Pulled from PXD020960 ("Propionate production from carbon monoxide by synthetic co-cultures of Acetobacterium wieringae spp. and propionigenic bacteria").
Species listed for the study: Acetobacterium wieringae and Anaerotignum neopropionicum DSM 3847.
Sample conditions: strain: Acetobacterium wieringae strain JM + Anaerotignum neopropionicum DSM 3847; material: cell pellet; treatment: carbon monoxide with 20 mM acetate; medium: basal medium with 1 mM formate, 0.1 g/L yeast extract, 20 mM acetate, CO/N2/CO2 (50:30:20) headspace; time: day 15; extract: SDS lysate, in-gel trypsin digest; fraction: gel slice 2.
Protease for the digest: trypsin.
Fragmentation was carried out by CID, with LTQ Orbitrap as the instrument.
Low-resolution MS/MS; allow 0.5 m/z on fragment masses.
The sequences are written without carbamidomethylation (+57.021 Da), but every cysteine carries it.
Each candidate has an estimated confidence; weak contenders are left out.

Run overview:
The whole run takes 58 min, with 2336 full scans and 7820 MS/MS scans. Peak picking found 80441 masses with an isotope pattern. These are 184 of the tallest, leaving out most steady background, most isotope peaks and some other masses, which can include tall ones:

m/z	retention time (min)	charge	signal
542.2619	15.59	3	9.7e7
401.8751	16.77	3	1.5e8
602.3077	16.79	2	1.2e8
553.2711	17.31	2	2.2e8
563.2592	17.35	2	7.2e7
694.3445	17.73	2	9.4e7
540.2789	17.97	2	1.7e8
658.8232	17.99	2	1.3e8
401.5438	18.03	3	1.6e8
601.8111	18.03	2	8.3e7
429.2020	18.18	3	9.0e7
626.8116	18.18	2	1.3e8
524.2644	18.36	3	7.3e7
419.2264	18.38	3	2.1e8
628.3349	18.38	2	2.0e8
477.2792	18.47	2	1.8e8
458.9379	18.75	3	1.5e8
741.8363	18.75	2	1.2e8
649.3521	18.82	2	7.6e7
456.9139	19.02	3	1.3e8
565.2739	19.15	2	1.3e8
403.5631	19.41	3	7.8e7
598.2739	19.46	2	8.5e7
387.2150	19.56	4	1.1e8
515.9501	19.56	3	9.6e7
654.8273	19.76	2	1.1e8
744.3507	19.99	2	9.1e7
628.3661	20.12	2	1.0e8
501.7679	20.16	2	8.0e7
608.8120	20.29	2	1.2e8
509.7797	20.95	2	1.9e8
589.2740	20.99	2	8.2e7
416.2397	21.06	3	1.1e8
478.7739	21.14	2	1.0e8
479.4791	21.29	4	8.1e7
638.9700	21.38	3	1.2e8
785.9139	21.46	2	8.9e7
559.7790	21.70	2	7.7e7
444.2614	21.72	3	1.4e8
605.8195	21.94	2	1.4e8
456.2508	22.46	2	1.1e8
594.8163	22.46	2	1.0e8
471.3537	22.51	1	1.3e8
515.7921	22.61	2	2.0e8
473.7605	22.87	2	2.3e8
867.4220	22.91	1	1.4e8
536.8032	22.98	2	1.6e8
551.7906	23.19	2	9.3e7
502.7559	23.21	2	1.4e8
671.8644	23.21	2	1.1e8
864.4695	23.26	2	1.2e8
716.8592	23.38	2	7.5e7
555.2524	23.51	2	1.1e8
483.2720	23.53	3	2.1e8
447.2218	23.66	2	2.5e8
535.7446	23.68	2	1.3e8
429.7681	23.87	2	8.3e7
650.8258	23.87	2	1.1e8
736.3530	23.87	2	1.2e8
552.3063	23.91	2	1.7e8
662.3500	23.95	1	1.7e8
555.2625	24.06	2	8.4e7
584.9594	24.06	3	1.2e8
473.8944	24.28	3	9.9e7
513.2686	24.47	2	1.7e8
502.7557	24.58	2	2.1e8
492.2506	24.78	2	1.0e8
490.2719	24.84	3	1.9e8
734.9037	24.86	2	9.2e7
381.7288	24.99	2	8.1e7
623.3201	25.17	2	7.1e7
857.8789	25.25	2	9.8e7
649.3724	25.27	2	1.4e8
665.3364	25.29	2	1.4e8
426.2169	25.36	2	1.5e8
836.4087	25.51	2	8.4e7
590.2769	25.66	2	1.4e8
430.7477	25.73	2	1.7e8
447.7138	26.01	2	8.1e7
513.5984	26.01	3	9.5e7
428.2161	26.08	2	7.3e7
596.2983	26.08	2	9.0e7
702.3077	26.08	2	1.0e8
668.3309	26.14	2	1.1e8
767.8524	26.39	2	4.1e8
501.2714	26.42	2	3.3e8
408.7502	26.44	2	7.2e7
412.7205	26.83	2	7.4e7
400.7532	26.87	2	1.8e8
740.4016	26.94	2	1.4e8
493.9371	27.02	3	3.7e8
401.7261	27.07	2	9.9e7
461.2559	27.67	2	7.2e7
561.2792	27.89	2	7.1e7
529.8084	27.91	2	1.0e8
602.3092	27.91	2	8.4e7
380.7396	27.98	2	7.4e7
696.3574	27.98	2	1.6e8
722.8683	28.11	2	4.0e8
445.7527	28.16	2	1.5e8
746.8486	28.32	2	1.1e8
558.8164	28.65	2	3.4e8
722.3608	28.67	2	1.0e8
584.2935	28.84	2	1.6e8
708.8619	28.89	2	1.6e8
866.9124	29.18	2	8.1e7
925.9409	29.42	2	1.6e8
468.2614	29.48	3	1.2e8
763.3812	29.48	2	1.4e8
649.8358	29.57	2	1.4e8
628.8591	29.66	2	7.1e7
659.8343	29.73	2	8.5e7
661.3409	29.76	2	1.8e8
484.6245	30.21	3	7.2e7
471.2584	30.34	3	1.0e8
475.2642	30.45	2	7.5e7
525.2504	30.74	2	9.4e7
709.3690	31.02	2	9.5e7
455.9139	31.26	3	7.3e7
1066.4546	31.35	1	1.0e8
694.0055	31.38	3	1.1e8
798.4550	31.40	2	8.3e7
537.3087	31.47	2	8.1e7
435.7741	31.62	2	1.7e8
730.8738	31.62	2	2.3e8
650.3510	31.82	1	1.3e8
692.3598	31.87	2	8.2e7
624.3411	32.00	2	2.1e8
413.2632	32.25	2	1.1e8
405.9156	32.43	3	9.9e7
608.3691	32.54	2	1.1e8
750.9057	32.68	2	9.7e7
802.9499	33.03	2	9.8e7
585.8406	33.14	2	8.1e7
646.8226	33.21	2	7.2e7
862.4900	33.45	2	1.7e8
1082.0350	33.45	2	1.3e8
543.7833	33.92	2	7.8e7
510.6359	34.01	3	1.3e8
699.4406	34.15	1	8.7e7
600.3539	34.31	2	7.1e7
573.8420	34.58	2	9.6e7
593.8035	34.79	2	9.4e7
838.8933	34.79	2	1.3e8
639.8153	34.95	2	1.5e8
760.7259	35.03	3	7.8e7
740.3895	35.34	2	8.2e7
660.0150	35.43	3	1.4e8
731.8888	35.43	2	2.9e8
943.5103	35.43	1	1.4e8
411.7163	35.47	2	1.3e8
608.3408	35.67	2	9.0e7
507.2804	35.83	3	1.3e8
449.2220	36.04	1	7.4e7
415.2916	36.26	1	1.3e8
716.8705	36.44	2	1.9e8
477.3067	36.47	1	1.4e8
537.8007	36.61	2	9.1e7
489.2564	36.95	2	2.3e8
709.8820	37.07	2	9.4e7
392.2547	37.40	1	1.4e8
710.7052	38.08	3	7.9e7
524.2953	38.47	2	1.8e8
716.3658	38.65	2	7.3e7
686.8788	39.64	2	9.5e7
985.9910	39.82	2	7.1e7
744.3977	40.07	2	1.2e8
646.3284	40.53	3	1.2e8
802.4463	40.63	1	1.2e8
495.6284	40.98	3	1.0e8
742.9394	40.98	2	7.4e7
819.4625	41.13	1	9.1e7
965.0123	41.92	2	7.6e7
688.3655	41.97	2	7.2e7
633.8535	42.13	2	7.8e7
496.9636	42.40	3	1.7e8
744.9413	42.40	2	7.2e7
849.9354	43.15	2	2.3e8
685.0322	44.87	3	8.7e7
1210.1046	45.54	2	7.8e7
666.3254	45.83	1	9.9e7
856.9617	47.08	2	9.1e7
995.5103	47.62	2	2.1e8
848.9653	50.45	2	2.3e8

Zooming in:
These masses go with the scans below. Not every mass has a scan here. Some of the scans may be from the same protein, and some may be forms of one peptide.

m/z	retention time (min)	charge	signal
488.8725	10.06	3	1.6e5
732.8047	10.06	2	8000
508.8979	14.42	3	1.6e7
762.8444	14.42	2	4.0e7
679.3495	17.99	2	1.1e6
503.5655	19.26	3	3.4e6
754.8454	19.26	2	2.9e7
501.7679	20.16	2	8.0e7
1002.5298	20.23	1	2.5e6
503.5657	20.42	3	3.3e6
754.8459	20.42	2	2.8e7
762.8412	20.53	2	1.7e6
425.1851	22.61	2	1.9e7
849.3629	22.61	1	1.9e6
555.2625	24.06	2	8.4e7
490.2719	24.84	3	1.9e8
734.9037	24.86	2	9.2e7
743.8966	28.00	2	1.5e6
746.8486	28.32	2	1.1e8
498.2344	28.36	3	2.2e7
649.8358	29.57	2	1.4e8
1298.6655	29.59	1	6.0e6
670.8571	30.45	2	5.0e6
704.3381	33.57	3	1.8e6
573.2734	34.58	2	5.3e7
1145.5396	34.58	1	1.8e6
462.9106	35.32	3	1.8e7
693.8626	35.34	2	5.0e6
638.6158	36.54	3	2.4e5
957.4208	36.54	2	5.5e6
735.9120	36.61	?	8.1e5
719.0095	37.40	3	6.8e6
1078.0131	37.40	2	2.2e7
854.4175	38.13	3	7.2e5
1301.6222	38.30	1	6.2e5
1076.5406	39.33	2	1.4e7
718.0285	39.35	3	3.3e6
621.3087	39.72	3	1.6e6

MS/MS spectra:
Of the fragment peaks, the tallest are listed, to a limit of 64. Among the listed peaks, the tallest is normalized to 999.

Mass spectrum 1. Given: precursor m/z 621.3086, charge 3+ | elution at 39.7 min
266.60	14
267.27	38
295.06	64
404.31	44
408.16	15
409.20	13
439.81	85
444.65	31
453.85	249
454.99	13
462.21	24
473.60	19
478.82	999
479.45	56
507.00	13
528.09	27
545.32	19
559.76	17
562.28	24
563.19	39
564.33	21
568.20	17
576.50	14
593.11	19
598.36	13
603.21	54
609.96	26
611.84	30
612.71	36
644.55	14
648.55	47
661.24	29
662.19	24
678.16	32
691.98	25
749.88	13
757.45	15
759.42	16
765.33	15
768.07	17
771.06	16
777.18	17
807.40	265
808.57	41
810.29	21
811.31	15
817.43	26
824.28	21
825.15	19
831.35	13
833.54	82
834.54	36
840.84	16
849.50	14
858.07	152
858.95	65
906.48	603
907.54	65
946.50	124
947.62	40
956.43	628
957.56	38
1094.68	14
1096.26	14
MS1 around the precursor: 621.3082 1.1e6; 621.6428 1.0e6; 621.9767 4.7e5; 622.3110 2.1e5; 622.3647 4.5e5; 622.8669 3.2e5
Peak assignments: 956.43 [y8], 478.82 [y8 2+], 603.21 [b5], 807.40 [b7 +FG], 404.31 [b7 2+], 906.48 [b8 +V], 453.85 [b8 2+], 648.55 [b11 2+ +PEY], 691.98 [b12 2+ +S], 858.07 [b15 2+ +M(+15.99)SV], 462.21 [y4-H2O], 808.57 [b7 M+1], 907.54 [b8 M+1], 957.56 [y8 M+1]
Rank 1: RLADFFGVPEYSM(+15.99)SVK
Estimated confidence: 99%
Source protein: Aldehyde ferredoxin oxidoreductase family protein (FXB42_01365, A0A5D0WVH4, Acetobacterium wieringae)

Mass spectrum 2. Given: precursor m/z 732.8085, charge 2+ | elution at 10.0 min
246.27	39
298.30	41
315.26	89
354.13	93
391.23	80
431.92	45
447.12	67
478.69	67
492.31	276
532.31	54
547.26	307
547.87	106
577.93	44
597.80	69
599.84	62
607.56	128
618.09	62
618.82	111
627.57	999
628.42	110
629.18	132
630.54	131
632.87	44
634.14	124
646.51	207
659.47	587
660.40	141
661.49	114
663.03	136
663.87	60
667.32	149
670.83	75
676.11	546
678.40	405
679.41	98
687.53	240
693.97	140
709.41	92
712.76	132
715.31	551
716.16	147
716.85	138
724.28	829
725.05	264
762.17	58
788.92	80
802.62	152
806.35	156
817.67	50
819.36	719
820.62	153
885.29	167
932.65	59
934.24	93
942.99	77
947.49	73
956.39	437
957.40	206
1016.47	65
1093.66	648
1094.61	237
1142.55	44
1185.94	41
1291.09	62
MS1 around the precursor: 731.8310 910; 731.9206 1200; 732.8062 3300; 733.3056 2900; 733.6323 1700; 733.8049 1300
Peak assignments: 659.47 [y6], 819.36 [y7 +C], 956.39 [y8 +H], 1093.66 [y9 +H], 547.26 [y9 2+], 627.57 [y10 2+ +C], 676.11 [y11 2+ +P], 646.51 [b5], 806.35 [b6 +C], 1016.47 [b8 +PI], 354.13 [b3-H2O], 492.31 [b4-NH3], 629.18 [b5-NH3], 885.29 [b7-H2O], 724.28 [p-H2O 2+], 660.40 [y6 M+1], 957.40 [y8 M+1], 1094.61 [y9 M+1]
Rank 1: NPCHHCPIGCGR
Estimated confidence: 99%
Source protein: Aldehyde ferredoxin oxidoreductase family protein (FXB42_01365, A0A5D0WVH4, Acetobacterium wieringae)

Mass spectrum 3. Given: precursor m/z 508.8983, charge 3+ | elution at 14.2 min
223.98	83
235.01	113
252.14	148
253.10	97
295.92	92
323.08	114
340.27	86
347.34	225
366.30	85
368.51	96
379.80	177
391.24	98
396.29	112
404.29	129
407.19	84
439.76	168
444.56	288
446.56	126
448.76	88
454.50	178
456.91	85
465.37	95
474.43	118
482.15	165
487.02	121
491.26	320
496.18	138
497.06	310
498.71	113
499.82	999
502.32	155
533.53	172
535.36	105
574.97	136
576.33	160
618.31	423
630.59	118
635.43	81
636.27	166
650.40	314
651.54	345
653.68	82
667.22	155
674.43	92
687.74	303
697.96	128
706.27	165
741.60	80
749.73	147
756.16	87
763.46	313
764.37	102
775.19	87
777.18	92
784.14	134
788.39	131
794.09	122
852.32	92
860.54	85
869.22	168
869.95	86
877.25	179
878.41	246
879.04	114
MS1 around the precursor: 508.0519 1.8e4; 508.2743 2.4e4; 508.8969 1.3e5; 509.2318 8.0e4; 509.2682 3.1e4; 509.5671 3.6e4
Peak assignments: 404.29 [y3 +NDR], 454.50 [y7 2+], 706.27 [y12 2+], 366.30 [b7 2+], 878.41 [b8 +M(+15.99)], 439.76 [b8 2+], 497.06 [b9 2+ +N], 618.31 [b6 or b11 2+]
Rank 1: LSQM(+15.99)AAIM(+15.99)NENDR
Estimated confidence: 90%
Source protein: Aldehyde ferredoxin oxidoreductase family protein (FXB42_01365, A0A5D0WVH4, Acetobacterium wieringae)

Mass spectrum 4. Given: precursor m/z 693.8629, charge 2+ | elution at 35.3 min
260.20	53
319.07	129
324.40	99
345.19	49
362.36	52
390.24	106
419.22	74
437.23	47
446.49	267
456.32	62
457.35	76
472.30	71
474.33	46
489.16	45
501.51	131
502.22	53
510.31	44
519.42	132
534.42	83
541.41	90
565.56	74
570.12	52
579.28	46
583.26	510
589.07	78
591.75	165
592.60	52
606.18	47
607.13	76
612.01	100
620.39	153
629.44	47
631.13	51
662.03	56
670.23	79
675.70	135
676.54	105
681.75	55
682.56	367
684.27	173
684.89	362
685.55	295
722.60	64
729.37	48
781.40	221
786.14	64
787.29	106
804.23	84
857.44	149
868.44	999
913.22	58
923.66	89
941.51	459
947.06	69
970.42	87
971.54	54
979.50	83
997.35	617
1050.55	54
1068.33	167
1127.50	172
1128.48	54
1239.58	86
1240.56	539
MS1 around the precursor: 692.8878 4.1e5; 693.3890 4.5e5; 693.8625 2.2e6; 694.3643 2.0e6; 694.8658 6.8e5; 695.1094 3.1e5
Peak assignments: 260.20 [y2 +LK], 583.26 [y4 +HW], 682.56 [y5 +V], 781.40 [y6 +V], 868.44 [y7 +S], 997.35 [y8 +E], 1068.33 [y9 +A], 591.75 [y10 2+ +N], 1239.58 [y11 +G], 620.39 [y11 2+], 319.07 [b3 +FGN], 390.24 [b4 +A], 519.42 [b5 +E], 606.18 [b6 +S], 804.23 [b8 +VV], 941.51 [b9 +H], 1127.50 [b10 +W], 1240.56 [b11 +L], 979.50 [y8-H2O], 1050.55 [y9-H2O], 502.22 [b5-NH3], 589.07 [b6-NH3], 787.29 [b8-NH3], 684.89 [p-H2O 2+], 1128.48 [b10 M+1]
Rank 1: FGNAESVVHWLK
Estimated confidence: 99%
Source protein: Aldehyde ferredoxin oxidoreductase family protein (FXB42_01365, A0A5D0WVH4, Acetobacterium wieringae)

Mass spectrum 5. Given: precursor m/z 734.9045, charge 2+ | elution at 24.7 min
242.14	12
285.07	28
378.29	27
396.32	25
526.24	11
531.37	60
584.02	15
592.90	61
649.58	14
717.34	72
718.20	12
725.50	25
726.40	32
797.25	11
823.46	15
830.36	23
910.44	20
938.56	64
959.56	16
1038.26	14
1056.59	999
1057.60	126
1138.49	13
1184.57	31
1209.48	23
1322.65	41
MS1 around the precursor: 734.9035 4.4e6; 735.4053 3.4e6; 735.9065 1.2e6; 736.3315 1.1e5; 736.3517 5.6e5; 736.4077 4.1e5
Peak assignments: 531.37 [y5], 717.34 [y7 +AD], 830.36 [y8 +I], 1056.59 [y10 +PE], 1184.57 [y11 +K], 592.90 [y11 2+], 285.07 [b3 +GNL], 823.46 [b8], 938.56 [b9 +D], 1138.49 [b11 +AE], 1209.48 [b12 +A], 1322.65 [b13 +L], 242.14 [y2-H2O], 396.32 [b4-NH3], 718.20 [y7 M+1], 1057.60 [y10 M+1]
Rank 1: GNLKPEIADAEALK
Estimated confidence: 99%
Source protein: Aldehyde ferredoxin oxidoreductase family protein (FXB42_01365, A0A5D0WVH4, Acetobacterium wieringae)

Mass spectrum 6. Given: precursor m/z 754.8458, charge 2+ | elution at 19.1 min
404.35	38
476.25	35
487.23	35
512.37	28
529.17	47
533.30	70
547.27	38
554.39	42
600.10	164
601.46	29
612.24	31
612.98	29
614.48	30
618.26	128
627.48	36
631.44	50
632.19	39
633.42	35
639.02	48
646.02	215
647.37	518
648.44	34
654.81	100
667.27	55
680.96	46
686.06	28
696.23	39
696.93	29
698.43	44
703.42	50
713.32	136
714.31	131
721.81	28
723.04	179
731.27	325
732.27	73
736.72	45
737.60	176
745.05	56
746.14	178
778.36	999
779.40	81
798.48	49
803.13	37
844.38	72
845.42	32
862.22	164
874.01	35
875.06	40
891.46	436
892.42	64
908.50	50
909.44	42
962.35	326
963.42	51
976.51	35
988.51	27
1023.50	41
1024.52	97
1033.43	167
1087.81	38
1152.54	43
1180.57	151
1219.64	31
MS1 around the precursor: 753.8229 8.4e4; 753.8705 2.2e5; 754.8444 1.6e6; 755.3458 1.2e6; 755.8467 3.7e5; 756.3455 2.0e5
Peak assignments: 404.35 [y3 +NDR], 533.30 [y4 +E], 647.37 [y5 +N], 778.36 [y6 +M], 891.46 [y7 +I], 962.35 [y8 +A], 1033.43 [y9 +A], 1180.57 [y10 +M(+15.99)], 654.81 [y11 2+ +Q], 476.25 [b4], 547.27 [b5 +A], 618.26 [b6 +A], 731.27 [b7 +I], 862.22 [b8 +M], 976.51 [b9 +N], 1219.64 [b11 +EN], 646.02 [y11-H2O 2+], 529.17 [b5-H2O], 600.10 [b6-H2O], 713.32 [b7-H2O], 844.38 [b8-H2O], 746.14 [p-H2O 2+], 648.44 [y5 M+1], 732.27 [b7 M+1], 779.40 [y6 M+1], 892.42 [y7 M+1], 963.42 [y8 M+1]
Rank 1: LSQM(+15.99)AAIMNENDR
Estimated confidence: 99%
Source protein: Aldehyde ferredoxin oxidoreductase family protein (FXB42_01365, A0A5D0WVH4, Acetobacterium wieringae)

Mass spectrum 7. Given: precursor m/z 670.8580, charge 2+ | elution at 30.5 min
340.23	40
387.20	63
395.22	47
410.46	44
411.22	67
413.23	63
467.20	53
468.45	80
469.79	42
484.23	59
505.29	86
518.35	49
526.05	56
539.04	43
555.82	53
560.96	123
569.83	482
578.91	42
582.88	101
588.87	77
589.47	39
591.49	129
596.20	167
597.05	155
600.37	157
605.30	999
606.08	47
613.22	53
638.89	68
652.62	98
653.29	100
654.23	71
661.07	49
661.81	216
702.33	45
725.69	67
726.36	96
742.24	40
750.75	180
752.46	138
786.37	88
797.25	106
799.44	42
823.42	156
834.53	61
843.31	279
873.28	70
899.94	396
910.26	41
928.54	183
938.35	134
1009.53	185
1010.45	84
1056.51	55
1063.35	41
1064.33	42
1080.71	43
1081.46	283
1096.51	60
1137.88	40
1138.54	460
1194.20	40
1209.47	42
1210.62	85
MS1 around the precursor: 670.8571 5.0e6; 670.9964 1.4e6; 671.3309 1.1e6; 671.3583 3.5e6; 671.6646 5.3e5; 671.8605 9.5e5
Relative to scan 5, this peptide measures about 128.09 Da lighter. Shared peaks include scan 5's b8, b9, b11 and b12. Moved by the same mass: scan 5's y8 to 702.33 (y7 here), y10 to 928.54 (y9 here), y11 to 1056.51 (y10 here).
Peak assignments: 518.35 [y5], 702.33 [y7 +IA], 928.54 [y9 +PE], 1056.51 [y10 +K], 413.23 [b4], 752.46 [b7 +PEI], 823.42 [b8 +A], 938.35 [b9 +D], 1009.53 [b10 +A], 505.29 [b10 2+], 1138.54 [b11 +E], 569.83 [b11 2+], 1209.47 [b12 +A], 605.30 [b12 2+], 395.22 [b4-H2O], 661.81 [p-H2O 2+], 1010.45 [b10 M+1]
Rank 1: GNLKPEIADAEAL
Estimated confidence: 99%
Source protein: Aldehyde ferredoxin oxidoreductase family protein (FXB42_01365, A0A5D0WVH4, Acetobacterium wieringae)

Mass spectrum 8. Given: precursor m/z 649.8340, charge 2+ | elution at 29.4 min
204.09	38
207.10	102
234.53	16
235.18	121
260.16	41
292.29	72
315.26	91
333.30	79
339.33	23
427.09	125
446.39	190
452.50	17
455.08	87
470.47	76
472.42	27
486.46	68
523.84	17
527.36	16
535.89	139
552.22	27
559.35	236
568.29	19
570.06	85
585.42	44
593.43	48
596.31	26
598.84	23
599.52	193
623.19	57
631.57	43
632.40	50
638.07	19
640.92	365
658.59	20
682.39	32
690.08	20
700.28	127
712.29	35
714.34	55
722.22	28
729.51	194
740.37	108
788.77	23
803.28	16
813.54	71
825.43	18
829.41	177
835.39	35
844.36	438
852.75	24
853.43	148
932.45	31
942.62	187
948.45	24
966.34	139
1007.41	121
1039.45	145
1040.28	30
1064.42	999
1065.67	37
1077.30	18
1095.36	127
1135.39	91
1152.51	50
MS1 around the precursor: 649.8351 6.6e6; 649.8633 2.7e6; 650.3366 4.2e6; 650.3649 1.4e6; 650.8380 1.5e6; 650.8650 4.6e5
Peak assignments: 204.09 [y2 +GK], 333.30 [y3 +E], 446.39 [y4 +I], 559.35 [y5 +I], 729.51 [y7 +AV], 844.36 [y8 +D], 1007.41 [y9 +Y], 1064.42 [y10 +G], 1135.39 [y11 +A], 235.18 [b2 +YA], 455.08 [b4 +GY], 570.06 [b5 +D], 740.37 [b7 +AV], 853.43 [b8 +I], 966.34 [b9 +I], 1095.36 [b10 +E], 1152.51 [b11 +G], 552.22 [b5-H2O], 623.19 [b6-H2O], 722.22 [b7-H2O], 835.39 [b8-H2O], 948.45 [b9-H2O], 207.10 [a2], 427.09 [a4], 640.92 [p-H2O 2+]
Rank 1: YAGYDAVIIEGK
Estimated confidence: 99%
Source protein: Aldehyde ferredoxin oxidoreductase family protein (FXB42_01365, A0A5D0WVH4, Acetobacterium wieringae)

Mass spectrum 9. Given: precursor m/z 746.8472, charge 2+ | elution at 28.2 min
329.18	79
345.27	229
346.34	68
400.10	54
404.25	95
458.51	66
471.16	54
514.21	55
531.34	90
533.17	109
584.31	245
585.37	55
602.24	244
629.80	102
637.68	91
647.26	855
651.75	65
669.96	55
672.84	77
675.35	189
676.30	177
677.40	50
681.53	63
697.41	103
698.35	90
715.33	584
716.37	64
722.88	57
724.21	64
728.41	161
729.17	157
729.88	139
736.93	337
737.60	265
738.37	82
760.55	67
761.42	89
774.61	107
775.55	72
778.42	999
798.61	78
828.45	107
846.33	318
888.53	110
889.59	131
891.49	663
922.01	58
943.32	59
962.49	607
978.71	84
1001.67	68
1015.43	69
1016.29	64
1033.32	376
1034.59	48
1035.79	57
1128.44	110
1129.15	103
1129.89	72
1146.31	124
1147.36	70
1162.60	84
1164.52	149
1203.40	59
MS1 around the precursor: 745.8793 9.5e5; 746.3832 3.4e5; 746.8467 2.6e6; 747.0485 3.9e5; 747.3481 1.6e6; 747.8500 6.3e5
Against scan 6, the neutral mass is about 16.00 Da lighter. Shared peaks include that scan's y3, y4, y5, y6, y7, y8 and y9. Moved by the same mass: that scan's b5 to 531.34, b6 to 602.24, b7 to 715.33, b8 to 846.33, b11 to 1203.40.
Peak assignments: 404.25 [y3 +NDR], 533.17 [y4 +E], 647.26 [y5 +N], 778.42 [y6 +M], 891.49 [y7 +I], 962.49 [y8 +A], 1033.32 [y9 +A], 1164.52 [y10 +M], 329.18 [b3 +LSQ], 531.34 [b5 +MA], 602.24 [b6 +A], 715.33 [b7 +I], 846.33 [b8 +M], 1203.40 [b11 +NEN], 1015.43 [y9-H2O], 514.21 [b5-NH3], 584.31 [b6-H2O], 697.41 [b7-H2O], 828.45 [b8-H2O], 943.32 [b9-NH3], 716.37 [b7 M+1]
Rank 1: LSQMAAIMNENDR
Estimated confidence: 99%
Source protein: Aldehyde ferredoxin oxidoreductase family protein (FXB42_01365, A0A5D0WVH4, Acetobacterium wieringae)

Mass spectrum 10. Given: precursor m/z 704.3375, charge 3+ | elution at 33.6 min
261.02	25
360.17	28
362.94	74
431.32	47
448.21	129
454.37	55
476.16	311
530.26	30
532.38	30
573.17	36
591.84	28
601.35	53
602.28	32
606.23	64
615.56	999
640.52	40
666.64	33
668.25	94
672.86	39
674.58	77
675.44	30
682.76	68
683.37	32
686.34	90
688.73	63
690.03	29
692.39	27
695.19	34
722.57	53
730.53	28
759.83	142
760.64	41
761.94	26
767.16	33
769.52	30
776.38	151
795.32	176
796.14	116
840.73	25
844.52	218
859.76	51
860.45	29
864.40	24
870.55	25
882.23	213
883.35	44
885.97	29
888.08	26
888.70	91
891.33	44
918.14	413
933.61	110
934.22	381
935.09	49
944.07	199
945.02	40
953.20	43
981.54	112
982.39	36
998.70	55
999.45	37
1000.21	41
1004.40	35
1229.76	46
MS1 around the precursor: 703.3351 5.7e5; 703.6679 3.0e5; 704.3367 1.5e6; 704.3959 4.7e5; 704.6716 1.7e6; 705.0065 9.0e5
Peak assignments: 261.02 [y2 +NK], 532.38 [y5 +AAE], 776.38 [y7 +PF], 891.33 [y8 +D], 1004.40 [y9 +I], 1229.76 [y11 +PK], 615.56 [y11 2+], 672.86 [y12 2+ +D], 722.57 [y13 2+ +V], 844.52 [y15 2+ +DE], 918.14 [y16 2+ +M(+15.99)], 668.25 [b5], 882.23 [b7 +VD], 476.16 [y13-H2O 3+], 864.40 [b7-H2O], 883.35 [b7 M+1]
Rank 1: LYM(+15.99)DEVDPKIDPFAAENK
Estimated confidence: 99%
Source protein: Aldehyde ferredoxin oxidoreductase family protein (FXB42_01365, A0A5D0WVH4, Acetobacterium wieringae)

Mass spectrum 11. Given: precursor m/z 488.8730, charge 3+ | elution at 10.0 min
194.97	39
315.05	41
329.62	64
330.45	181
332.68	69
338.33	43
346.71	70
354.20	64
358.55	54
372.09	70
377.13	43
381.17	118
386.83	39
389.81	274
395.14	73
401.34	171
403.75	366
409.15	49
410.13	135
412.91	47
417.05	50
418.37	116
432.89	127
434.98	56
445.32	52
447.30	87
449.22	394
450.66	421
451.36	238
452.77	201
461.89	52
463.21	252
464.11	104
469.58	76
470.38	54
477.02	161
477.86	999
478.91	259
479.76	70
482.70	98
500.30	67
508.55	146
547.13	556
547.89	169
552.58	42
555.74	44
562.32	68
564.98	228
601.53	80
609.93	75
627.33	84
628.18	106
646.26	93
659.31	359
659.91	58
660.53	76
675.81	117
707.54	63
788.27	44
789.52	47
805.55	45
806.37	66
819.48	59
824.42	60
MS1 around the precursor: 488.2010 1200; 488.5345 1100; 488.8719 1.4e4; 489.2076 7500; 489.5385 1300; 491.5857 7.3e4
Same neutral mass as scan 2, at another charge and at about the same time. The peaks in common include scan 2's b5, b6, y6, y7, y9 2+, y10 2+ and y11 2+.
Peak assignments: 449.22 [y4], 562.32 [y5 +I], 659.31 [y6 +P], 330.45 [y6 2+], 819.48 [y7 +C], 410.13 [y7 2+], 547.13 [y9 2+ +HH], 627.33 [y10 2+ +C], 675.81 [y11 2+ +P], 372.09 [b3 +NPC], 646.26 [b5 +HH], 806.37 [b6 +C], 403.75 [b6 2+], 508.55 [b8 2+ +PI], 354.20 [b3-H2O], 628.18 [b5-H2O]
Rank 1: NPCHHCPIGCGR
Estimated confidence: 99%
Source protein: Aldehyde ferredoxin oxidoreductase family protein (FXB42_01365, A0A5D0WVH4, Acetobacterium wieringae)

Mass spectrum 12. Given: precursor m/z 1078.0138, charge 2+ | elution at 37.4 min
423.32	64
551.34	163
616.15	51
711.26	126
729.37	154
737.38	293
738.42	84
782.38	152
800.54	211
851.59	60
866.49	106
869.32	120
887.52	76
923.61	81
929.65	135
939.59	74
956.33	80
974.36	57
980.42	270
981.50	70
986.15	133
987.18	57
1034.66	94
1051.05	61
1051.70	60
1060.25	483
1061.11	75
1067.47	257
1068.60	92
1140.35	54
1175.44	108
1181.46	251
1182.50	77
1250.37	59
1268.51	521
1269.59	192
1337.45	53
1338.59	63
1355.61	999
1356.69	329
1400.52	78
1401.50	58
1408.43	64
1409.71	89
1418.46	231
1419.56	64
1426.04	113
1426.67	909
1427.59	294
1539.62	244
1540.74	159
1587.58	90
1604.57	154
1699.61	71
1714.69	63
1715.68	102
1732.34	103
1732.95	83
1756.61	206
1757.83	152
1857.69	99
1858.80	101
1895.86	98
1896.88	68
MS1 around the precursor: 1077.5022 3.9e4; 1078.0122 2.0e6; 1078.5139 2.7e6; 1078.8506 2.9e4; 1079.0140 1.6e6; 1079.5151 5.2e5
Peak assignments: 423.32 [y3 +YLK], 551.34 [y5 +GA], 737.38 [y6 +W], 866.49 [y7 +E], 923.61 [y8 +G], 980.42 [y9 +G], 1067.47 [y10 +S], 1181.46 [y11 +N], 1268.51 [y12 +S], 1355.61 [y13 +S], 1426.67 [y14 +A], 1539.62 [y15 +I], 1699.61 [y16 +C], 1756.61 [y17 +G], 1857.69 [y18 +T], 929.65 [y18 2+], 986.15 [y19 2+ +L], 1034.66 [y20 2+ +P], 616.15 [b6], 729.37 [b7 +I], 800.54 [b8 +A], 887.52 [b9 +S], 974.36 [b10 +S], 1175.44 [b12 +NS], 1418.46 [b15 +GGE], 1604.57 [b16 +W], 1732.95 [b18 +GA], 1895.86 [b19 +Y], 1250.37 [y12-H2O], 1337.45 [y13-H2O], 1338.59 [y13-NH3], 1408.43 [y14-H2O], 1409.71 [y14-NH3], 711.26 [b7-H2O], 782.38 [b8-H2O], 869.32 [b9-H2O], 956.33 [b10-H2O], 1400.52 [b15-H2O], 1587.58 [b16-NH3], 1714.69 [b18-H2O], 1715.68 [b18-NH3], 738.42 [y6 M+1], 981.50 [y9 M+1], 1068.60 [y10 M+1], 1182.50 [y11 M+1], 1269.59 [y12 M+1], 1356.69 [y13 M+1], 1419.56 [b15 M+1], 1427.59 [y14 M+1], 1540.74 [y15 M+1], 1858.80 [y18 M+1], 1896.88 [b19 M+1]
Rank 1: SPLTGCIASSNSGGEWGAYLK
Estimated confidence: 99%
Source protein: Aldehyde ferredoxin oxidoreductase family protein (FXB42_01365, A0A5D0WVH4, Acetobacterium wieringae)

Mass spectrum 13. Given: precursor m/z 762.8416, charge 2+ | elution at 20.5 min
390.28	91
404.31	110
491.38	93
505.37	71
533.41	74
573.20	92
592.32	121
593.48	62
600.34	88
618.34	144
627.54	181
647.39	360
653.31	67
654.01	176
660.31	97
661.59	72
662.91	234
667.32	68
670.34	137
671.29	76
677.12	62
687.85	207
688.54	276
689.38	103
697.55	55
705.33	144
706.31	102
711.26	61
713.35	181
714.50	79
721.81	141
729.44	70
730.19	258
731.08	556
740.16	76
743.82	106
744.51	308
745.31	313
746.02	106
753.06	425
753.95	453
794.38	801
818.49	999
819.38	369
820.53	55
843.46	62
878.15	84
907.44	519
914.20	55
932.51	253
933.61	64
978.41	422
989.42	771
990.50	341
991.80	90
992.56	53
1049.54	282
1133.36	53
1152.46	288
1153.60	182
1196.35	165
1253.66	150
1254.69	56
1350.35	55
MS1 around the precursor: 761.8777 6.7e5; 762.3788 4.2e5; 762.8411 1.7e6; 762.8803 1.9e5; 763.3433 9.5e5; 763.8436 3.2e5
Compared with scan 6, this peptide measures about 15.99 Da heavier. Shared peaks include that scan's b6, y3, y4 and y5. Moved by the same mass: scan 6's y6 to 794.38, y7 to 907.44, y8 to 978.41, y9 to 1049.54, y10 to 1196.35.
Peak assignments: 404.31 [y3 +NDR], 533.41 [y4 +E], 647.39 [y5 +N], 794.38 [y6 +M(+15.99)], 907.44 [y7 +I], 978.41 [y8 +A], 1049.54 [y9 +A], 1196.35 [y10 +M(+15.99)], 662.91 [y11 2+ +Q], 618.34 [b6], 654.01 [y11-H2O 2+], 600.34 [b6-H2O], 713.35 [b7-H2O], 753.95 [p-H2O 2+]
Rank 1: LSQM(+15.99)AAIM(+15.99)NENDR
Estimated confidence: 99%
Source protein: Aldehyde ferredoxin oxidoreductase family protein (FXB42_01365, A0A5D0WVH4, Acetobacterium wieringae)

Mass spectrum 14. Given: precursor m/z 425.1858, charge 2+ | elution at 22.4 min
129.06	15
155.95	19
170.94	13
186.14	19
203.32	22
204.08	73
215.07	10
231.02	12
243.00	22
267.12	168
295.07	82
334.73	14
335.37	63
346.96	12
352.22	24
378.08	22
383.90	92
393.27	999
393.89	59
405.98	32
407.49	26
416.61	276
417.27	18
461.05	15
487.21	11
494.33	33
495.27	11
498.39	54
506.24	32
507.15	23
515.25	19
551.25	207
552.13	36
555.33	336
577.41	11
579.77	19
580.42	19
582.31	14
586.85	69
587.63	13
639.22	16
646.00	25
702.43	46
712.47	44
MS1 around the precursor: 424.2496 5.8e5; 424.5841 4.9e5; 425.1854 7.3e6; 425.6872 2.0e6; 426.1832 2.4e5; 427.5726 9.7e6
Peak assignments: 204.08 [y2 +GK], 335.37 [y3 +M], 498.39 [y4 +Y], 555.33 [y5 +G], 702.43 [y6 +F], 295.07 [b2 +M(+15.99)F], 352.22 [b3 +G], 267.12 [a2]
Rank 1: M(+15.99)FGYMGK
Estimated confidence: 99%
Source protein: Aldehyde ferredoxin oxidoreductase family protein (FXB42_01365, A0A5D0WVH4, Acetobacterium wieringae)

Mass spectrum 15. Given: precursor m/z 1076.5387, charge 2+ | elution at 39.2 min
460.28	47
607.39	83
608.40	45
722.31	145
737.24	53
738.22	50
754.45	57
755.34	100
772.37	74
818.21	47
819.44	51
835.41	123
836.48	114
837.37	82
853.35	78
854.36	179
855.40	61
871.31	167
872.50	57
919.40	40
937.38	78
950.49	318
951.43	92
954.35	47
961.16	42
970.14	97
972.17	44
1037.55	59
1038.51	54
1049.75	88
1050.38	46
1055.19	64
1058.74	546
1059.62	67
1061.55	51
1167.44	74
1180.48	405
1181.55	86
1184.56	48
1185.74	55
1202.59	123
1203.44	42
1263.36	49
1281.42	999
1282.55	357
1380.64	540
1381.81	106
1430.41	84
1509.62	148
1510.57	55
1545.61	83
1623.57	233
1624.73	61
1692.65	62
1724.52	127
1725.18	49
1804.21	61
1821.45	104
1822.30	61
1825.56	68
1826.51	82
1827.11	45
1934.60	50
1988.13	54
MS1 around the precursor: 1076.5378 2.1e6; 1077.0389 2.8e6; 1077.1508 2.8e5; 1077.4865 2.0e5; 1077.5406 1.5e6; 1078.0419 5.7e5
Peak assignments: 460.28 [y4], 607.39 [y5 +F], 722.31 [y6 +D], 835.41 [y7 +L], 950.49 [y8 +D], 1180.48 [y10 +TE], 1281.42 [y11 +T], 1380.64 [y12 +V], 1509.62 [y13 +E], 1623.57 [y14 +N], 1724.52 [y15 +T], 970.14 [y17 2+ +LT], 772.37 [b7], 871.31 [b8 +V], 1202.59 [b11 +TTE], 1430.41 [b13 +DL], 1545.61 [b14 +D], 1692.65 [b15 +F], 1821.45 [b16 +E], 818.21 [y7-NH3], 1061.55 [y9-H2O], 1263.36 [y11-H2O], 754.45 [b7-H2O], 853.35 [b8-H2O], 854.36 [b8-NH3], 954.35 [b9-H2O], 1184.56 [b11-H2O], 755.34 [b7-NH3 or y13 2+], 855.40 [b8-NH3 M+1], 872.50 [b8 M+1], 951.43 [y8 M+1], 1181.55 [y10 M+1], 1203.44 [b11 M+1], 1282.55 [y11 M+1], 1381.81 [y12 M+1], 1510.57 [y13 M+1], 1624.73 [y14 M+1], 1822.30 [b16 M+1]
Rank 1: VNLTTNEVTTEDLDFELAK
Estimated confidence: 99%
Source protein: Aldehyde ferredoxin oxidoreductase family protein (FXB42_01365, A0A5D0WVH4, Acetobacterium wieringae)

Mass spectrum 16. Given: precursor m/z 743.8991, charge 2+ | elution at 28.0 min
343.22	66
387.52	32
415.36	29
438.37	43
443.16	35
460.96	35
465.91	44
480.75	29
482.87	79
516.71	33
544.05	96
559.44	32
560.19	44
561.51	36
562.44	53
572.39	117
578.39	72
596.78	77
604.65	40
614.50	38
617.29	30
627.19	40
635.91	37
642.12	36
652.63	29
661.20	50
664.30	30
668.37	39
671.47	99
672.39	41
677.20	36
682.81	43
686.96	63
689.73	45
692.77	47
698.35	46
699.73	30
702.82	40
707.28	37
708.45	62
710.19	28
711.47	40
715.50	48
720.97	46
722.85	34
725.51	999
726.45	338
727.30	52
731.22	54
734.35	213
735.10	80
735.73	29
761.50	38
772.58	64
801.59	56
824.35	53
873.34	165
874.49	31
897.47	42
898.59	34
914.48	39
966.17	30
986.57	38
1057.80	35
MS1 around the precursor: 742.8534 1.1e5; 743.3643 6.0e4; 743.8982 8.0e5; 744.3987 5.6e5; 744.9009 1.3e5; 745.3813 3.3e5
Peak assignments: none made
Rank 1: unknown

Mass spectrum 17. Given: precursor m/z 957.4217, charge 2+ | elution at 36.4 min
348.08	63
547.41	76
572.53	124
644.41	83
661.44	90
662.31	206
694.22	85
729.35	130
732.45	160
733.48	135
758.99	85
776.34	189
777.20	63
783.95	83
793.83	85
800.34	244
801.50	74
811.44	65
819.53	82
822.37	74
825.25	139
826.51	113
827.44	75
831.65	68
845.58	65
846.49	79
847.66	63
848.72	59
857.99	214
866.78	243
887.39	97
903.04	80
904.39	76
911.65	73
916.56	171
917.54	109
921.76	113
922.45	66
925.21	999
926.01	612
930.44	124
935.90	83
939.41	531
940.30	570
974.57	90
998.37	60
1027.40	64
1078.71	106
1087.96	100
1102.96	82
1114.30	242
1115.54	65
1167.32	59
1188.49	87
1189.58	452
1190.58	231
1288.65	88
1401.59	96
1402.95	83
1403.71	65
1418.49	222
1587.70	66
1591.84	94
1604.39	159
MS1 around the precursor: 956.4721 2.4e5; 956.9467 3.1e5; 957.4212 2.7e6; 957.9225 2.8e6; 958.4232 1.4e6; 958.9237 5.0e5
Relative to scan 12, the neutral mass is about 241.18 Da lighter. The peaks in common include scan 12's b7, b8, b9, b10, b15 and b16. Shifted by that mass: scan 12's y10 to 826.51 (y8 here), y11 to 940.30 (y9 here), y12 to 1027.40 (y10 here), y13 to 1114.30 (y11 here).
Peak assignments: 826.51 [y8], 940.30 [y9 +N], 1027.40 [y10 +S], 1114.30 [y11 +S], 729.35 [b7], 800.34 [b8 +A], 887.39 [b9 +S], 974.57 [b10 +S], 1418.49 [b15], 1604.39 [b16 +W], 922.45 [y9-H2O], 1167.32 [y12-H2O], 1401.59 [b15-NH3], 1587.70 [b16-NH3], 801.50 [b8 M+1], 827.44 [y8 M+1]
Rank 1: SPLTGCIASSNSGGEWGAY
Estimated confidence: 90%
Source protein: Aldehyde ferredoxin oxidoreductase family protein (FXB42_01365, A0A5D0WVH4, Acetobacterium wieringae)

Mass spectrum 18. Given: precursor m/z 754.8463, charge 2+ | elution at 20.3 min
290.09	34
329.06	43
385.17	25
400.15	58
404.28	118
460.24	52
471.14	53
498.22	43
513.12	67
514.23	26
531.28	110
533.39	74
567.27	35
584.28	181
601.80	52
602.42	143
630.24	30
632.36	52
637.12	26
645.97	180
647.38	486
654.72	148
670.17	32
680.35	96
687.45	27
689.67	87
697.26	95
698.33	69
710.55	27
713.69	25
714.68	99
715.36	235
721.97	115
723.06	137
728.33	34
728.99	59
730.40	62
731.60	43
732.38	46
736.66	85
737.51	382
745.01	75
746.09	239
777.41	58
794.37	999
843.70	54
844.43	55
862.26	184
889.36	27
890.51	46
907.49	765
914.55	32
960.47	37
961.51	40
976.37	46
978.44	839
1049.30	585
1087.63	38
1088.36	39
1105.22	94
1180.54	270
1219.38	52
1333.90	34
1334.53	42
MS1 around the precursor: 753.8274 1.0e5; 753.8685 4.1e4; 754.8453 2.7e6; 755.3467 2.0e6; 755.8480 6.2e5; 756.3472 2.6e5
Same precursor as scan 6. A modification may sit on another residue here, which would move the fragments between the two sites. The peaks in common include that scan's b8, b9, b11, y3, y4, y5, y10 and y11 2+.
Peak assignments: 290.09 [y2 +DR], 404.28 [y3 +N], 533.39 [y4 +E], 647.38 [y5 +N], 794.37 [y6 +M(+15.99)], 907.49 [y7 +I], 978.44 [y8 +A], 1049.30 [y9 +A], 1180.54 [y10 +M], 654.72 [y11 2+ +Q], 329.06 [b3 +LSQ], 460.24 [b4 +M], 531.28 [b5 +A], 602.42 [b6 +A], 715.36 [b7 +I], 862.26 [b8 +M(+15.99)], 976.37 [b9 +N], 1219.38 [b11 +EN], 1334.53 [b12 +D], 630.24 [y5-NH3], 777.41 [y6-NH3], 889.36 [y7-H2O], 890.51 [y7-NH3], 960.47 [y8-H2O], 961.51 [y8-NH3], 645.97 [y11-H2O 2+], 584.28 [b6-H2O], 697.26 [b7-H2O], 844.43 [b8-H2O], 1087.63 [b10-H2O], 1088.36 [b10-NH3], 687.45 [a7], 746.09 [p-H2O 2+]
Rank 1: LSQMAAIM(+15.99)NENDR
Estimated confidence: 99%
Source protein: Aldehyde ferredoxin oxidoreductase family protein (FXB42_01365, A0A5D0WVH4, Acetobacterium wieringae)

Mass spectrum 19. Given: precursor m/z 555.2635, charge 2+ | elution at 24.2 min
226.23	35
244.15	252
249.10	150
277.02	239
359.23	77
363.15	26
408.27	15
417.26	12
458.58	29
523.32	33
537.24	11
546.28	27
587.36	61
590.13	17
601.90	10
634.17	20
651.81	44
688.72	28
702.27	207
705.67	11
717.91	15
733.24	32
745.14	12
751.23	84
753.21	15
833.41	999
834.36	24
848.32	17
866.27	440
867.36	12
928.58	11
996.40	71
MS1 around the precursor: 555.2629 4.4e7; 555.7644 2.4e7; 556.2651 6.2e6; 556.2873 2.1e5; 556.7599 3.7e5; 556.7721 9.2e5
Peak assignments: 244.15 [y2 +PK], 359.23 [y3 +D], 587.36 [y5 +EV], 702.27 [y6 +D], 833.41 [y7 +M], 996.40 [y8 +Y], 277.02 [b2 +LY], 523.32 [b4 +MD], 751.23 [b6 +EV], 866.27 [b7 +D], 226.23 [y2-H2O], 634.17 [b5-H2O], 733.24 [b6-H2O], 249.10 [a2], 546.28 [p-H2O 2+], 834.36 [y7 M+1], 867.36 [b7 M+1]
Rank 1: LYMDEVDPK
Estimated confidence: 99%
Source protein: Aldehyde ferredoxin oxidoreductase family protein (FXB42_01365, A0A5D0WVH4, Acetobacterium wieringae)

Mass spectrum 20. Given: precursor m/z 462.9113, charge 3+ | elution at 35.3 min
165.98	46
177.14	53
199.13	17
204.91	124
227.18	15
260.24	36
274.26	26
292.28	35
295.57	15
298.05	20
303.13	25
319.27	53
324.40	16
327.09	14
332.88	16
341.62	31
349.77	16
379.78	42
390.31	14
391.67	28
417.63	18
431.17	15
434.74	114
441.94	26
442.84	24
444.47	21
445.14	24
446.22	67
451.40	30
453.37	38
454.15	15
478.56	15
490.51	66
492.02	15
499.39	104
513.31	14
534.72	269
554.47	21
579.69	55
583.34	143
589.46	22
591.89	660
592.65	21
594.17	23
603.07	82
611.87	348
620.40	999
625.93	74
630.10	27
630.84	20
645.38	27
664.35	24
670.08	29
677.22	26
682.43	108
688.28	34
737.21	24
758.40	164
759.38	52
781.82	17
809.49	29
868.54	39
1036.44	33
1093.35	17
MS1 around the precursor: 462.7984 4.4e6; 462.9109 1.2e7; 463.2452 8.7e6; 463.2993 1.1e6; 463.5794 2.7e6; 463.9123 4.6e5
Same neutral mass as scan 4, at another charge and at about the same time. Shared peaks include scan 4's b3, y2, y4, y5, y7, y10 2+ and y11 2+.
Peak assignments: 260.24 [y2 +LK], 446.22 [y3 +W], 583.34 [y4 +H], 292.28 [y4 2+], 682.43 [y5 +V], 868.54 [y7 +SV], 434.74 [y7 2+], 499.39 [y8 2+ +E], 534.72 [y9 2+ +A], 591.89 [y10 2+ +N], 620.40 [y11 2+ +G], 319.27 [b3 +FGN], 688.28 [b7-NH3], 177.14 [a2]
Rank 1: FGNAESVVHWLK
Estimated confidence: 99%
Source protein: Aldehyde ferredoxin oxidoreductase family protein (FXB42_01365, A0A5D0WVH4, Acetobacterium wieringae)

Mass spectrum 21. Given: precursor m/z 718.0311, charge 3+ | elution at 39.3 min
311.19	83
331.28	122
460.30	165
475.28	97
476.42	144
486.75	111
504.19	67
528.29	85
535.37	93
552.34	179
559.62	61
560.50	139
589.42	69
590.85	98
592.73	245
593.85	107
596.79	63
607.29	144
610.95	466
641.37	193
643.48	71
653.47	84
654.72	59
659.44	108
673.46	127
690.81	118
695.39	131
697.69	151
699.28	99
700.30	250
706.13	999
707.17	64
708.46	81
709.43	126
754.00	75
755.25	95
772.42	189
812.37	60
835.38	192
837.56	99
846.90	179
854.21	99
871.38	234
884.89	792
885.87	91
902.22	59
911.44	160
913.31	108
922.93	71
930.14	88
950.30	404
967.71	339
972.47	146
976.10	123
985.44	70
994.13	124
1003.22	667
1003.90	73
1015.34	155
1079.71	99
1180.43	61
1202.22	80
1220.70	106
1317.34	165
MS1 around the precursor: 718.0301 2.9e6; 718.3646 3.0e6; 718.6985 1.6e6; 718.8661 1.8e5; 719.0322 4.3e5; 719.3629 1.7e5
The same neutral mass as scan 15, at another charge and at about the same time. The peaks in common include scan 15's b7, b8, y4, y5, y7, y8 and y10.
Peak assignments: 331.28 [y3 +LAK], 460.30 [y4 +E], 607.29 [y5 +F], 835.38 [y7 +LD], 950.30 [y8 +D], 1180.43 [y10 +TE], 590.85 [y10 2+], 641.37 [y11 2+ +T], 690.81 [y12 2+ +V], 812.37 [y14 2+ +NE], 913.31 [y16 2+ +TT], 643.48 [b6], 772.42 [b7 +E], 871.38 [b8 +V], 972.47 [b9 +T], 486.75 [b9 2+], 659.44 [b12 2+ +TED], 846.90 [b15 2+ +LDF], 911.44 [b16 2+ +E], 967.71 [b17 2+ +L], 1003.22 [b18 2+ +A], 589.42 [y5-H2O], 528.29 [b10-H2O 2+], 592.73 [b11-H2O 2+], 902.22 [b16-H2O 2+], 755.25 [y13 2+ or b7-NH3]
Rank 1: VNLTTNEVTTEDLDFELAK
Estimated confidence: 99%
Source protein: Aldehyde ferredoxin oxidoreductase family protein (FXB42_01365, A0A5D0WVH4, Acetobacterium wieringae)

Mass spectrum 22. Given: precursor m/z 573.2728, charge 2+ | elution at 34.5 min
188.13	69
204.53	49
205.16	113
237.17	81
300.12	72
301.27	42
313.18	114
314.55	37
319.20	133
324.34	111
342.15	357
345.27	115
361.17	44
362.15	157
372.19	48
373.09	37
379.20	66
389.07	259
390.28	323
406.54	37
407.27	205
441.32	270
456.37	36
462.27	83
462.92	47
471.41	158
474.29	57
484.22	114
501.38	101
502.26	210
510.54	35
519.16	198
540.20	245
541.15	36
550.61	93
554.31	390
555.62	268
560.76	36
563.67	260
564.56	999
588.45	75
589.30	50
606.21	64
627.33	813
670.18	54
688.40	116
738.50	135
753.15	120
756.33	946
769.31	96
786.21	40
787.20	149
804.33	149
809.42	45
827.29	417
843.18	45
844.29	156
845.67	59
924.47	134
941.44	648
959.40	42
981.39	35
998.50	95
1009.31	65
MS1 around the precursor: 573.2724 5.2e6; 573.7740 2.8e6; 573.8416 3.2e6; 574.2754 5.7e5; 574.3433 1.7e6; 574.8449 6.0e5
Against scan 4, the neutral mass is about 241.18 Da lighter. Shared peaks include scan 4's b3, b4, b5, b6 and b8. Shifted by that mass: scan 4's y4 to 342.15 (y2 here), y5 to 441.32 (y3 here), y6 to 540.20 (y4 here), y7 to 627.33 (y5 here), y8 to 756.33 (y6 here).
Peak assignments: 342.15 [y2 +HW], 441.32 [y3 +V], 540.20 [y4 +V], 627.33 [y5 +S], 756.33 [y6 +E], 827.29 [y7 +A], 941.44 [y8 +N], 998.50 [y9 +G], 319.20 [b3 +FGN], 390.28 [b4 +A], 519.16 [b5 +E], 606.21 [b6 +S], 804.33 [b8 +VV], 809.42 [y7-H2O], 981.39 [y9-NH3], 372.19 [b4-H2O], 502.26 [b5-NH3], 362.15 [a4], 205.16 [y1 or b2], 471.41 [y8 2+ or b9 2+], 924.47 [b9-NH3 or y8-NH3], 564.56 [p-H2O 2+], 541.15 [y4 M+1]
Rank 1: FGNAESVVHW
Estimated confidence: 99%
Source protein: Aldehyde ferredoxin oxidoreductase family protein (FXB42_01365, A0A5D0WVH4, Acetobacterium wieringae)

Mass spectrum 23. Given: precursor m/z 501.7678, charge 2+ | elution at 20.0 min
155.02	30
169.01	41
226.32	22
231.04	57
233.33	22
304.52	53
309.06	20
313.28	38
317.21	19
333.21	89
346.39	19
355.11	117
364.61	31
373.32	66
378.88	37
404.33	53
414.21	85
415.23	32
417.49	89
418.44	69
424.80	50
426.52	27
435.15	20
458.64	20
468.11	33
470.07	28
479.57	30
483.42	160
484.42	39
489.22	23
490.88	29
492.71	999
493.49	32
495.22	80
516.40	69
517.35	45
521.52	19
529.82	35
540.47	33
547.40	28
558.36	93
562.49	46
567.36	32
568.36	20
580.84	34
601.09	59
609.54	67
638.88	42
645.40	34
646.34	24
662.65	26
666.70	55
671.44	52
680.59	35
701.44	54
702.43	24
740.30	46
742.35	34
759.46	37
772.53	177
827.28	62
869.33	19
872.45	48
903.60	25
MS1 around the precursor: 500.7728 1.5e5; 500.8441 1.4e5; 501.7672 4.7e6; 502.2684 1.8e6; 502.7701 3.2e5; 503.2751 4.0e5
Peak assignments: 333.21 [y3 +GEK], 404.33 [y4 +A], 558.36 [y6 +GP], 671.44 [y7 +I], 772.53 [y8 +T], 903.60 [y9 +M], 483.42 [y5-H2O], 492.71 [p-H2O 2+]
Rank 1: VMTIGPAGEK
Estimated confidence: 98%
Source protein: Aldehyde ferredoxin oxidoreductase family protein (FXB42_01365, A0A5D0WVH4, Acetobacterium wieringae)

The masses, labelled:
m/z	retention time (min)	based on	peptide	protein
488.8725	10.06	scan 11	NPCHHCPIGCGR	Aldehyde ferredoxin oxidoreductase family protein (A0A5D0WVH4)
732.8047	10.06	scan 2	NPCHHCPIGCGR	Aldehyde ferredoxin oxidoreductase family protein (A0A5D0WVH4)
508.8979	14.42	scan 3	LSQM(+15.99)AAIM(+15.99)NENDR	Aldehyde ferredoxin oxidoreductase family protein (A0A5D0WVH4)
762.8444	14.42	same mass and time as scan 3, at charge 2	LSQM(+15.99)AAIM(+15.99)NENDR	Aldehyde ferredoxin oxidoreductase family protein (A0A5D0WVH4)
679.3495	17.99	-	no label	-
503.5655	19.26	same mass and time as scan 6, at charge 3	LSQM(+15.99)AAIMNENDR	Aldehyde ferredoxin oxidoreductase family protein (A0A5D0WVH4)
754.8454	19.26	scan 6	LSQM(+15.99)AAIMNENDR	Aldehyde ferredoxin oxidoreductase family protein (A0A5D0WVH4)
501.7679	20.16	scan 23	VMTIGPAGEK	Aldehyde ferredoxin oxidoreductase family protein (A0A5D0WVH4)
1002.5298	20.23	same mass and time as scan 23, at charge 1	VMTIGPAGEK	Aldehyde ferredoxin oxidoreductase family protein (A0A5D0WVH4)
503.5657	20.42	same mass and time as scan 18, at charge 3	LSQMAAIM(+15.99)NENDR	Aldehyde ferredoxin oxidoreductase family protein (A0A5D0WVH4)
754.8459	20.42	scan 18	LSQMAAIM(+15.99)NENDR	Aldehyde ferredoxin oxidoreductase family protein (A0A5D0WVH4)
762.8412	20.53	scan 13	LSQM(+15.99)AAIM(+15.99)NENDR	Aldehyde ferredoxin oxidoreductase family protein (A0A5D0WVH4)
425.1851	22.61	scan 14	M(+15.99)FGYMGK	Aldehyde ferredoxin oxidoreductase family protein (A0A5D0WVH4)
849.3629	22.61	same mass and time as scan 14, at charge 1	M(+15.99)FGYMGK	Aldehyde ferredoxin oxidoreductase family protein (A0A5D0WVH4)
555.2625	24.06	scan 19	LYMDEVDPK	Aldehyde ferredoxin oxidoreductase family protein (A0A5D0WVH4)
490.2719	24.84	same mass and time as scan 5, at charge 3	GNLKPEIADAEALK	Aldehyde ferredoxin oxidoreductase family protein (A0A5D0WVH4)
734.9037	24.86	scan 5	GNLKPEIADAEALK	Aldehyde ferredoxin oxidoreductase family protein (A0A5D0WVH4)
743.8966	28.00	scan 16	no label	-
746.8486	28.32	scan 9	LSQMAAIMNENDR	Aldehyde ferredoxin oxidoreductase family protein (A0A5D0WVH4)
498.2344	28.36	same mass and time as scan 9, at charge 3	LSQMAAIMNENDR	Aldehyde ferredoxin oxidoreductase family protein (A0A5D0WVH4)
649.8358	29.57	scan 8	YAGYDAVIIEGK	Aldehyde ferredoxin oxidoreductase family protein (A0A5D0WVH4)
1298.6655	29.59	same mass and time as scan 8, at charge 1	YAGYDAVIIEGK	Aldehyde ferredoxin oxidoreductase family protein (A0A5D0WVH4)
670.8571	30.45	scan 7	GNLKPEIADAEAL	Aldehyde ferredoxin oxidoreductase family protein (A0A5D0WVH4)
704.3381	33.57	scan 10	LYM(+15.99)DEVDPKIDPFAAENK	Aldehyde ferredoxin oxidoreductase family protein (A0A5D0WVH4)
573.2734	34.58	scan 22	FGNAESVVHW	Aldehyde ferredoxin oxidoreductase family protein (A0A5D0WVH4)
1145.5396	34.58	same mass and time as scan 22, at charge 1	FGNAESVVHW	Aldehyde ferredoxin oxidoreductase family protein (A0A5D0WVH4)
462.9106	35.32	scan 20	FGNAESVVHWLK	Aldehyde ferredoxin oxidoreductase family protein (A0A5D0WVH4)
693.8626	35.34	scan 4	FGNAESVVHWLK	Aldehyde ferredoxin oxidoreductase family protein (A0A5D0WVH4)
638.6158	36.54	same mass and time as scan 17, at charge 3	SPLTGCIASSNSGGEWGAY	Aldehyde ferredoxin oxidoreductase family protein (A0A5D0WVH4)
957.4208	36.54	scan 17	SPLTGCIASSNSGGEWGAY	Aldehyde ferredoxin oxidoreductase family protein (A0A5D0WVH4)
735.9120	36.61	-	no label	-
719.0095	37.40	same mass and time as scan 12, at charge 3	SPLTGCIASSNSGGEWGAYLK	Aldehyde ferredoxin oxidoreductase family protein (A0A5D0WVH4)
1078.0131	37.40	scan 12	SPLTGCIASSNSGGEWGAYLK	Aldehyde ferredoxin oxidoreductase family protein (A0A5D0WVH4)
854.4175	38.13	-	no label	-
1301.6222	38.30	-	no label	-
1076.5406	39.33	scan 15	VNLTTNEVTTEDLDFELAK	Aldehyde ferredoxin oxidoreductase family protein (A0A5D0WVH4)
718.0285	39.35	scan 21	VNLTTNEVTTEDLDFELAK	Aldehyde ferredoxin oxidoreductase family protein (A0A5D0WVH4)
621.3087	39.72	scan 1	RLADFFGVPEYSM(+15.99)SVK	Aldehyde ferredoxin oxidoreductase family protein (A0A5D0WVH4)

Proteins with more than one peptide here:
- Scans 1, 2, 3, 4, 5, 6, 7, 8, 9, 10, 11, 12, 13, 14, 15, 17, 18, 19, 20, 21, 22 and 23: 15 peptides of Aldehyde ferredoxin oxidoreductase family protein (FXB42_01365, A0A5D0WVH4, Acetobacterium wieringae). These scans cover residues 1-7, 11-29, 41-58, 83-115, 158-180, 203-216, 284-295, 375-386 and 404-419 of its 599 residues.